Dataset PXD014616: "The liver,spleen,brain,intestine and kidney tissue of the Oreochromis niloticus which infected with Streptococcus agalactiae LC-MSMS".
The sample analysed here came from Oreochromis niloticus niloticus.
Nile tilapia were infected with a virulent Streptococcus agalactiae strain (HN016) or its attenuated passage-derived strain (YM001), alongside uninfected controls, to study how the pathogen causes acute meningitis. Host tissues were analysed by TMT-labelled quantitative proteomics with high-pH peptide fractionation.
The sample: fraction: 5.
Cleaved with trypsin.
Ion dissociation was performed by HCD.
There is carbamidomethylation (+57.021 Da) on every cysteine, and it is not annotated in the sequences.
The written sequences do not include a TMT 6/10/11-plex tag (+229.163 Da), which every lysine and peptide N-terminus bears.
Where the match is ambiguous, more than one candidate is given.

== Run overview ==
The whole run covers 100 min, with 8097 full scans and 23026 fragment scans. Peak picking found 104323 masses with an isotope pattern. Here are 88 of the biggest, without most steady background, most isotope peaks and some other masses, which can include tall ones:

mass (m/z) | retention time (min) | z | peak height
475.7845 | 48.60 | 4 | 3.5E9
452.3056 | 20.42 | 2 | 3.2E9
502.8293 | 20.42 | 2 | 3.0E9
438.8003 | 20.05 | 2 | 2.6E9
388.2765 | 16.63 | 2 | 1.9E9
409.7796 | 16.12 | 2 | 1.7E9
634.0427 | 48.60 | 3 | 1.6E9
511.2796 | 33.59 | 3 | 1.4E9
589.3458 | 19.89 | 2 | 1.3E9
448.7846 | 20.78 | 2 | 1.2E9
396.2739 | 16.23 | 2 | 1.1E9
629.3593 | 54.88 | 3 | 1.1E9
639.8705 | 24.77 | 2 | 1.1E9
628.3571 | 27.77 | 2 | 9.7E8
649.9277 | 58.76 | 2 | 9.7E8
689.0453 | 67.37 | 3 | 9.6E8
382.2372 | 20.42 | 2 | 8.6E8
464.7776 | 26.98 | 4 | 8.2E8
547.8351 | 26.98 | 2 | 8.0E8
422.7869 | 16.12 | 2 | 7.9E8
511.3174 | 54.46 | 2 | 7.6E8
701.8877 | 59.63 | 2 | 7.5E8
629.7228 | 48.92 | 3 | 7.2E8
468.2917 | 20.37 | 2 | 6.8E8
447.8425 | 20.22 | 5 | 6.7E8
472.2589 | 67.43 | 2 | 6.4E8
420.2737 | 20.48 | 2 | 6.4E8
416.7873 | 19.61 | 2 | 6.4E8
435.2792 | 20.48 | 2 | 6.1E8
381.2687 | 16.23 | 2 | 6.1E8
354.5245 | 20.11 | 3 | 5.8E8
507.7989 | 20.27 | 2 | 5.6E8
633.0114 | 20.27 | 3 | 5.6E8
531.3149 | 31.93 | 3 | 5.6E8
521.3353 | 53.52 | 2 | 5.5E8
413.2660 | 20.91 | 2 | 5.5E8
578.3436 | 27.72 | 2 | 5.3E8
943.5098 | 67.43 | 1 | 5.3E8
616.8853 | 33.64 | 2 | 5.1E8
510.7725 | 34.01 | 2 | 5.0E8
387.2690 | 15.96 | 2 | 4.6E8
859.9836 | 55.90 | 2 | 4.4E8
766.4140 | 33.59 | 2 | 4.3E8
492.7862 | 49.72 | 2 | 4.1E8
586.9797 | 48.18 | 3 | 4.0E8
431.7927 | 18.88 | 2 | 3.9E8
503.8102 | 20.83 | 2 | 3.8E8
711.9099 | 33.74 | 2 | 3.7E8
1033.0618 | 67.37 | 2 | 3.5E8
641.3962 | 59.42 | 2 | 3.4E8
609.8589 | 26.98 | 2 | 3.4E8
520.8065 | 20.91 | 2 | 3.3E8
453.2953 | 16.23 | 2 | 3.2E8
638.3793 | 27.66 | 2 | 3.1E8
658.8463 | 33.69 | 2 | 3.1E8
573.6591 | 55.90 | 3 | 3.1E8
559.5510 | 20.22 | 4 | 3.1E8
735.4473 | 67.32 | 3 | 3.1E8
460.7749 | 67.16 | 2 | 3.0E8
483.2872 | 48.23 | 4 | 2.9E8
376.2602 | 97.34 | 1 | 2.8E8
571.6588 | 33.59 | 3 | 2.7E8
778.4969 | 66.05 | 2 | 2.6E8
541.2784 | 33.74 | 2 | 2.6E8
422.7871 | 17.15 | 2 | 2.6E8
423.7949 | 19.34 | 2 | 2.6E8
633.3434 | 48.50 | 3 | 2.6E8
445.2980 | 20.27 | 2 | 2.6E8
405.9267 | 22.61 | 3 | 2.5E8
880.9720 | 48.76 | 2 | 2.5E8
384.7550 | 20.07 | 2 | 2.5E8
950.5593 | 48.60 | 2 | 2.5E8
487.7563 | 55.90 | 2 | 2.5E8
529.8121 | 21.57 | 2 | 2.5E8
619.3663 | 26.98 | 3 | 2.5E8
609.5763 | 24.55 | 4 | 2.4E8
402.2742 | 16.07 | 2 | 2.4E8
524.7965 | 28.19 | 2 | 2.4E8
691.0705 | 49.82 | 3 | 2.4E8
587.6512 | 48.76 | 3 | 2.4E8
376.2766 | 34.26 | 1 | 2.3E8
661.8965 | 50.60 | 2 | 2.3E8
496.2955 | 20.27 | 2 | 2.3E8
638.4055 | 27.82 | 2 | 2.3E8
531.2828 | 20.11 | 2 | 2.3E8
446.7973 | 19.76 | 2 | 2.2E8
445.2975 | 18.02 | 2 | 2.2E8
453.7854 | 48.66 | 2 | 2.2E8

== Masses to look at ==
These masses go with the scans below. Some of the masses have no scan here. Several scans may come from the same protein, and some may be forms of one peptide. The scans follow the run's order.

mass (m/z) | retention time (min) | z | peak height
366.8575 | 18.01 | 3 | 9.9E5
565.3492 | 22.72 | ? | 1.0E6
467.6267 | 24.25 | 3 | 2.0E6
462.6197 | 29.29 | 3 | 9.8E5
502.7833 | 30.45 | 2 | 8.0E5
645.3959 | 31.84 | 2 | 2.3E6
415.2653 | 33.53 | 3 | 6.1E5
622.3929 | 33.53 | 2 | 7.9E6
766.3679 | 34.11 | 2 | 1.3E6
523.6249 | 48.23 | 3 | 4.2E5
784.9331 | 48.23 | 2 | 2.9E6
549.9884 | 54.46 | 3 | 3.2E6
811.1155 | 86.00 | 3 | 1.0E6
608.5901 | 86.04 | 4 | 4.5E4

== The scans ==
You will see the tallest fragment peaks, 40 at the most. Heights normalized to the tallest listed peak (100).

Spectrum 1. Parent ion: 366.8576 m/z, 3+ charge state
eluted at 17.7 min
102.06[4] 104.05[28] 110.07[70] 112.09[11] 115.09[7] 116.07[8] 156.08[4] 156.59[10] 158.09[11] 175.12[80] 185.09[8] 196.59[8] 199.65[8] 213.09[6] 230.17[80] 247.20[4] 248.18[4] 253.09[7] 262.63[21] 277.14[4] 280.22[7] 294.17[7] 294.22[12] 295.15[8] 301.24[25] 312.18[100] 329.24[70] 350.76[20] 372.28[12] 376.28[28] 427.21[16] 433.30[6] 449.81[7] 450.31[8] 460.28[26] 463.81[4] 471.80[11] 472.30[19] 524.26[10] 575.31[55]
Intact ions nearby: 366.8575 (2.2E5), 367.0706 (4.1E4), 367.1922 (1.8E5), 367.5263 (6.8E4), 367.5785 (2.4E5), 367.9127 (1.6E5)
Assignment: VMDPDHR
Match confidence: very high, 99%
Alternatives: -
From: AP-3 complex subunit beta (AP3B1, I3KEB5)
Fragment annotation: y1 at 175.12, y2 at 312.18, y2++ at 156.59, y3 at 427.21, y4 at 524.26, y4++ at 262.63, b1 at 329.24, b2 at 460.28, b3 at 575.31, y1-NH3 at 158.09, y2-H2O at 294.17, y2-NH3 at 295.15, a1 at 301.24, internal DP-CO at 185.09, internal DP at 213.09, internal DH at 253.09, immonium M at 104.05, immonium H at 110.07, immonium R-NH3 at 112.09, intact tag at 230.17

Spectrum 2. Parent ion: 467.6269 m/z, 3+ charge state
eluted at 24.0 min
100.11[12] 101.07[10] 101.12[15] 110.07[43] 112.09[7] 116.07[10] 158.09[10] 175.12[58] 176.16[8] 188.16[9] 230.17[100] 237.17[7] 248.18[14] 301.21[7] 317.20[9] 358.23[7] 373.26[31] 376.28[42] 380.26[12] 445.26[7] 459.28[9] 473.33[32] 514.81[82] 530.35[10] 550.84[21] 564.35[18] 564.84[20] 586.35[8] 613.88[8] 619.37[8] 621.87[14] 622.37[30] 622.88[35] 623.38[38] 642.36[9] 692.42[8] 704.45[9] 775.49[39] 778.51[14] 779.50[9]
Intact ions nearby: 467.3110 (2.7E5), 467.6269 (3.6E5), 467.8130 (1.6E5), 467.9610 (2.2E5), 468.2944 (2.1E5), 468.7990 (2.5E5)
Assignment: ATKPGDVVR
Match confidence: moderate, 65%
Alternatives: another sequence or form (very low, 35%)
From: Cytosol aminopeptidase (LAP3, A0A669DWV8), if the peptide is right
Fragment annotation: y1 at 175.12, y3 at 373.26, y6 at 642.36, y8++ at 550.84, b1 at 301.21, b3++ at 380.26, b6++ at 514.81, b7++ at 564.35, b8++ at 613.88, y1-NH3 at 158.09, immonium R-NH3 at 112.09, intact tag at 230.17

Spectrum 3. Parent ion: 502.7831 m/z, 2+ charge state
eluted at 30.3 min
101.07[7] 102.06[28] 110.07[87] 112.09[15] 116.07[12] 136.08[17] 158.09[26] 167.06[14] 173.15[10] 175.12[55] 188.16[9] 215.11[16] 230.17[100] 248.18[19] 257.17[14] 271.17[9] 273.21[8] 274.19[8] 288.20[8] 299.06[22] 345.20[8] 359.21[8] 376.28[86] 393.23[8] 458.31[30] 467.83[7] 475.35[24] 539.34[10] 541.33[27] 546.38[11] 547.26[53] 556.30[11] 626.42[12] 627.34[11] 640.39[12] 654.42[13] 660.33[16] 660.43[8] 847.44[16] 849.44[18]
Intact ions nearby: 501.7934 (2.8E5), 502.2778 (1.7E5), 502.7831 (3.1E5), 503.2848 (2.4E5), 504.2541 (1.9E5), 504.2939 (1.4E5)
Assignment: DSDIIGR
Match confidence: high, 90%
Alternatives: -
From: Protein kinase C (PRKCQ, I3KN71)
Fragment annotation: y1 at 175.12, y4 at 458.31, b1 at 345.20, b3 at 547.26, y1-NH3 at 158.09, y2-NH3 at 215.11, immonium R-NH3 at 112.09, intact tag at 230.17

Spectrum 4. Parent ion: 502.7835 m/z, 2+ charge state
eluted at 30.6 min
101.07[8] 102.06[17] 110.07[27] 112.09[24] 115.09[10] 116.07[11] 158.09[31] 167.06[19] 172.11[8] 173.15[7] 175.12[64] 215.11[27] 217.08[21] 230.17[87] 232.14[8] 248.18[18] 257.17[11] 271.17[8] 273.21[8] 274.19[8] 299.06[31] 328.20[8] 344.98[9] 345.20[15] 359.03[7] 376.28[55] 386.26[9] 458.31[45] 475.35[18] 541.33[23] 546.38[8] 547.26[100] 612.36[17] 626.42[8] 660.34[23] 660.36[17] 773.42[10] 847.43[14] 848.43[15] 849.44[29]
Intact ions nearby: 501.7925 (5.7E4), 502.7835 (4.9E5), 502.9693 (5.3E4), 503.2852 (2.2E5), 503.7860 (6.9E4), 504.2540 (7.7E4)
The same precursor as scan 3 and at about the same time. The peaks in common include that scan's b1, b3, y1 and y4.
Assignment: DSDIIGR
Match confidence: very high, 98%
Alternatives: -
From: Protein kinase C (PRKCQ, I3KN71)
Fragment annotation: y1 at 175.12, y2 at 232.14, y4 at 458.31, y6 at 660.36, b1 at 345.20, b3 at 547.26, b4 at 660.34, b5 at 773.42, y1-NH3 at 158.09, y2-NH3 at 215.11, y3-NH3 at 328.20, immonium R-NH3 at 112.09, intact tag at 230.17

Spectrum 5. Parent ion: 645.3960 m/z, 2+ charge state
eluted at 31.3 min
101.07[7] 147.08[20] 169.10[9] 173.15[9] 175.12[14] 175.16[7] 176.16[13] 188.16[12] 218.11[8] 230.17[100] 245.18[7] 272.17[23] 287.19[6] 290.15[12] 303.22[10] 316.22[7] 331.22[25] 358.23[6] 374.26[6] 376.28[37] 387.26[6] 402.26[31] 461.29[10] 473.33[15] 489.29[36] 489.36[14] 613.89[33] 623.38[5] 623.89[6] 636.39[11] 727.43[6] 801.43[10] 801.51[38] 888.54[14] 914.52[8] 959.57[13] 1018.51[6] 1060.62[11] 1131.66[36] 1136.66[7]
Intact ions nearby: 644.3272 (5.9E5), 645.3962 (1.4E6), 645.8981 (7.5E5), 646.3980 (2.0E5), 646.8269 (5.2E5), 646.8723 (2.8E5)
Assignment: TASPSQLK
Match confidence: very high, 99%
Alternatives: -
From: Actin-related protein 2/3 complex subunit (ARPC1A, A0A669C5T8)
Fragment annotation: y1 at 376.28, y2 at 489.36, y5 at 801.51, y6 at 888.54, y7 at 959.57, b1 at 331.22, b2 at 402.26, b3 at 489.29, b6 at 801.43, b7 at 914.52, a1 at 303.22, a2 at 374.26, a3 at 461.29, precursor-H2O++ at 636.39, immonium Q at 101.07, intact tag at 230.17

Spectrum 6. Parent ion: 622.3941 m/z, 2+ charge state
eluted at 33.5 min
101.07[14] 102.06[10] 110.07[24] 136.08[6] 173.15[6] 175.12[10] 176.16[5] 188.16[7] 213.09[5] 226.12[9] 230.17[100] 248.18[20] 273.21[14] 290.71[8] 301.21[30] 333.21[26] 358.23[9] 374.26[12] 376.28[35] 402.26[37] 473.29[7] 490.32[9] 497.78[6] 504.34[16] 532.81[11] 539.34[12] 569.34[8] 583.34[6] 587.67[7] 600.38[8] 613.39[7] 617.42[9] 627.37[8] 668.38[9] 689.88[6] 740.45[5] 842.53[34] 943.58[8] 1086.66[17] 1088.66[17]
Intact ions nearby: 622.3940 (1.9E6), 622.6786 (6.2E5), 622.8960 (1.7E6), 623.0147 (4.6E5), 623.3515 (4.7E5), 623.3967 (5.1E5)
Assignment: ATPQIQK
Match confidence: very high, 98%
Alternatives: -
From: Rho GTPase activating protein 25 (arhgap25, I3KFW2)
Fragment annotation: y1 at 376.28, y2 at 504.34, y3 at 617.42, y5 at 842.53, y6 at 943.58, b1 at 301.21, b2 at 402.26, b4 at 627.37, b5 at 740.45, a1 at 273.21, a2 at 374.26, precursor-H2O++ at 613.39, immonium Q at 101.07, intact tag at 230.17

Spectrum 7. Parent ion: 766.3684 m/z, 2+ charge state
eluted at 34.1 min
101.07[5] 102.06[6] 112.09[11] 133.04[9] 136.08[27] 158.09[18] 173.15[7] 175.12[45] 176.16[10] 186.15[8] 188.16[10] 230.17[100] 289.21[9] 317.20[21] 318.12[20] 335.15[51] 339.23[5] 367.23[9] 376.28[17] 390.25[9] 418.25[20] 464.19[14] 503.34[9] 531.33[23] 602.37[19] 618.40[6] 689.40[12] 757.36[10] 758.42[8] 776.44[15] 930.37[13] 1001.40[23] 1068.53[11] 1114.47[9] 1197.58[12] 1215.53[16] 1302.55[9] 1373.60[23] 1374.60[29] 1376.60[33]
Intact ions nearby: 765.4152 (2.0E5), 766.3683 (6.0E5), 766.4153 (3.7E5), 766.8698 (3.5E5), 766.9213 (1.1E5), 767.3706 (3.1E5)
Assignment: STIASSYEECR
Match confidence: very high, 99%
Alternatives: -
From: Dipeptidyl peptidase 3 (DPP3, A0A669F1C1)
Fragment annotation: y1 at 175.12, y2 at 335.15, y3 at 464.19, y7 at 930.37, y8 at 1001.40, y10 at 1215.53, b1 at 317.20, b2 at 418.25, b3 at 531.33, b4 at 602.37, b5 at 689.40, b6 at 776.44, b9 at 1197.58, y1-NH3 at 158.09, y2-NH3 at 318.12, a1 at 289.21, a2 at 390.25, a3 at 503.34, precursor-H2O++ at 757.36, immonium E at 102.06, immonium R-NH3 at 112.09, immonium C(cam) at 133.04, immonium Y at 136.08, intact tag at 230.17

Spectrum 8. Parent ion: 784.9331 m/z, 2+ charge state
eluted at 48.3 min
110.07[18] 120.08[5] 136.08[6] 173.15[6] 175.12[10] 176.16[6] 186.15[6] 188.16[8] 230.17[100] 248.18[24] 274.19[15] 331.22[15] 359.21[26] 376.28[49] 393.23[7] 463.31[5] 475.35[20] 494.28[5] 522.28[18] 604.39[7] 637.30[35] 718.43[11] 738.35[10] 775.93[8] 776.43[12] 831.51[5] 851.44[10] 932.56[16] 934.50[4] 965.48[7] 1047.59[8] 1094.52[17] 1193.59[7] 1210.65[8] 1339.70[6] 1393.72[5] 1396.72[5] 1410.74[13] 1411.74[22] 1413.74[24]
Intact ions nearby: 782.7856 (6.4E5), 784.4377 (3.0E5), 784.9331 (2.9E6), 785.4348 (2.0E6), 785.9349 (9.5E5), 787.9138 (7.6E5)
Assignment: EYDTLNEVK
Match confidence: very high, 99%
Alternatives: -
From: sphinganine-1-phosphate aldolase (SGPL1, A0A669DGY1)
Fragment annotation: y1 at 376.28, y2 at 475.35, y3 at 604.39, y4 at 718.43, y5 at 831.51, y6 at 932.56, y7 at 1047.59, y8 at 1210.65, b1 at 359.21, b2 at 522.28, b3 at 637.30, b4 at 738.35, b5 at 851.44, b6 at 965.48, b7 at 1094.52, b8 at 1193.59, a1 at 331.22, a2 at 494.28, precursor-H2O++ at 775.93, precursor-NH3++ at 776.43, immonium Y at 136.08, intact tag at 230.17

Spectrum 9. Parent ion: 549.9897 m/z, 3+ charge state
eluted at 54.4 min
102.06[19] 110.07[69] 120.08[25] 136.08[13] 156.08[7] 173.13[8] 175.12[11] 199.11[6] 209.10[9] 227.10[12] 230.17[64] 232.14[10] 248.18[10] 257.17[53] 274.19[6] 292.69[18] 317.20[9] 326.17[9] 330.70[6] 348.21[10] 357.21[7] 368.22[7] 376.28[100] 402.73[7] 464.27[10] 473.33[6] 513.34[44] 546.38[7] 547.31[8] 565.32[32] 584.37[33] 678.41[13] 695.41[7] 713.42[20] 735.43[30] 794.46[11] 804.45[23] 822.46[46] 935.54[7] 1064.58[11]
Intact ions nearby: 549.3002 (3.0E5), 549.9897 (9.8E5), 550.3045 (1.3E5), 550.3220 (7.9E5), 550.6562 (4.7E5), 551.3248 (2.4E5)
Assignment: SFTLGSIEAHK
Match confidence: very high, 99%
Alternatives: -
From: Dipeptidyl peptidase 3 (DPP3, A0A669F1C1)
Fragment annotation: y1 at 376.28, y2 at 513.34, y2++ at 257.17, y3 at 584.37, y3++ at 292.69, y4 at 713.42, y4++ at 357.21, b1 at 317.20, b2 at 464.27, b3 at 565.32, b4 at 678.41, b5 at 735.43, b6 at 822.46, b7 at 935.54, b8 at 1064.58, y4-H2O at 695.41, y4-H2O++ at 348.21, b3-H2O at 547.31, b6-H2O at 804.45, a6 at 794.46, internal AH at 209.10, immonium E at 102.06, immonium H at 110.07, immonium F at 120.08, intact tag at 230.17

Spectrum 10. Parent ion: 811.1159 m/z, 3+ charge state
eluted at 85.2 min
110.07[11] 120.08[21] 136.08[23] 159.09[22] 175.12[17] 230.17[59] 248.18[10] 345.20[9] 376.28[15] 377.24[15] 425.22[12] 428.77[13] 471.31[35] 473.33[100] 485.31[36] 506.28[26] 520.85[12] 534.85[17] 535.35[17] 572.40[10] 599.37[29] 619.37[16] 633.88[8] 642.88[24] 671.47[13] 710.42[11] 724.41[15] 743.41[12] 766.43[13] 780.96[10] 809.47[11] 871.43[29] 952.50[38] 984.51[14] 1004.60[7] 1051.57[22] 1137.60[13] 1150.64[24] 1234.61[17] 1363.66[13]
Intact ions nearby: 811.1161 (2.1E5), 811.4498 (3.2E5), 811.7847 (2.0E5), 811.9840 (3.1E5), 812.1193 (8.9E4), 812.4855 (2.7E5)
Assignment: DKGPIVESYIGFIESYR
Match confidence: very high, 99%
Alternatives: -
From: Dipeptidyl peptidase 3 (DPP3, A0A669F1C1)
Fragment annotation: y1 at 175.12, y3 at 425.22, y7 at 871.43, y8 at 984.51, y10 at 1234.61, y11 at 1363.66, b1 at 345.20, b4++ at 428.77, b5++ at 485.31, b6++ at 534.85, b7++ at 599.37, b8++ at 642.88, b9++ at 724.41, b10++ at 780.96, b11++ at 809.47, b8-H2O++ at 633.88, immonium F at 120.08, immonium Y at 136.08, intact tag at 230.17, b6++ iso1 at 535.35
Probable second peptide in the scan: FELFADVVPK [z=2] - y1 at 376.28, y2 at 473.33, b2 at 506.28, y3 at 572.40, b3 at 619.37, y4 at 671.47, b4 at 766.43, b6 at 952.50, y7 at 1004.60, b7 at 1051.57, b8 at 1150.64

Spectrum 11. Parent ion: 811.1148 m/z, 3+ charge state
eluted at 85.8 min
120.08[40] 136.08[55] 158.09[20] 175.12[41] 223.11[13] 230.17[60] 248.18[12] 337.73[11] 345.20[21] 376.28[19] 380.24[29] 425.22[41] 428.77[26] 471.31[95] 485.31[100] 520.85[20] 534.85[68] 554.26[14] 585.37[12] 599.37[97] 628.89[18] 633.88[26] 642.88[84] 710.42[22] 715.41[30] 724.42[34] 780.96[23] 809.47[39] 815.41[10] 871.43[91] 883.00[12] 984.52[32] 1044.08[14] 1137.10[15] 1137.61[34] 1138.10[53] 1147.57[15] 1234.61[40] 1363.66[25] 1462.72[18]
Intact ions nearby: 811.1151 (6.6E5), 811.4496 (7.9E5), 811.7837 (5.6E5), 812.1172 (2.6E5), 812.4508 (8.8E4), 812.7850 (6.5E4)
Same precursor as scan 10. Shared peaks include scan 10's b10++, b11++, y1, y3, y7, y8, y10 and y11.
Assignment: DKGPIVESYIGFIESYR
Match confidence: very high, 99%
Alternatives: -
From: Dipeptidyl peptidase 3 (DPP3, A0A669F1C1)
Fragment annotation: y1 at 175.12, y3 at 425.22, y4 at 554.26, y7 at 871.43, y8 at 984.52, y9 at 1147.57, y10 at 1234.61, y11 at 1363.66, y12 at 1462.72, y16++ at 1044.08, b1 at 345.20, b3++ at 380.24, b4++ at 428.77, b5++ at 485.31, b6++ at 534.85, b7++ at 599.37, b8++ at 642.88, b9++ at 724.42, b10++ at 780.96, b11++ at 809.47, b12++ at 883.00, y1-NH3 at 158.09, b8-H2O++ at 633.88, b9-H2O++ at 715.41, immonium F at 120.08, immonium Y at 136.08, intact tag at 230.17

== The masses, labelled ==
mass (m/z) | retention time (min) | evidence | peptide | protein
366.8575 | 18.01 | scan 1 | VMDPDHR | AP3B1
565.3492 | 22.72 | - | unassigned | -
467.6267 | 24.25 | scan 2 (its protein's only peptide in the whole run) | ATKPGDVVR (uncertain) | LAP3, if the peptide is right (rests on one peptide)
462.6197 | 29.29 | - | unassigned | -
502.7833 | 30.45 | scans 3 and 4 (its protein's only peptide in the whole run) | DSDIIGR | PRKCQ (rests on one peptide)
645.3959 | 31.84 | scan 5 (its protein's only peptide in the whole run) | TASPSQLK | ARPC1A (rests on one peptide)
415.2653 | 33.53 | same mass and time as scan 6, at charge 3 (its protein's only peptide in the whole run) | ATPQIQK | arhgap25 (rests on one peptide)
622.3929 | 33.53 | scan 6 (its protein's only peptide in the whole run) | ATPQIQK | arhgap25 (rests on one peptide)
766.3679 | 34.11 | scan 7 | STIASSYEECR | DPP3
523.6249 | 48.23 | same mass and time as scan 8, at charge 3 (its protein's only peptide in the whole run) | EYDTLNEVK | SGPL1 (rests on one peptide)
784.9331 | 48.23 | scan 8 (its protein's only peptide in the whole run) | EYDTLNEVK | SGPL1 (rests on one peptide)
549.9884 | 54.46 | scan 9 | SFTLGSIEAHK | DPP3
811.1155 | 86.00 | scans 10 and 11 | DKGPIVESYIGFIESYR | DPP3
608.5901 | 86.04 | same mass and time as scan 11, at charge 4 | DKGPIVESYIGFIESYR | DPP3

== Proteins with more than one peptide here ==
- Scans 7, 9, 10 and 11: 3 peptides of Dipeptidyl peptidase 3 (DPP3, A0A669F1C1). These scans cover residues 303-313, 322-338 and 519-529 of its 750 residues.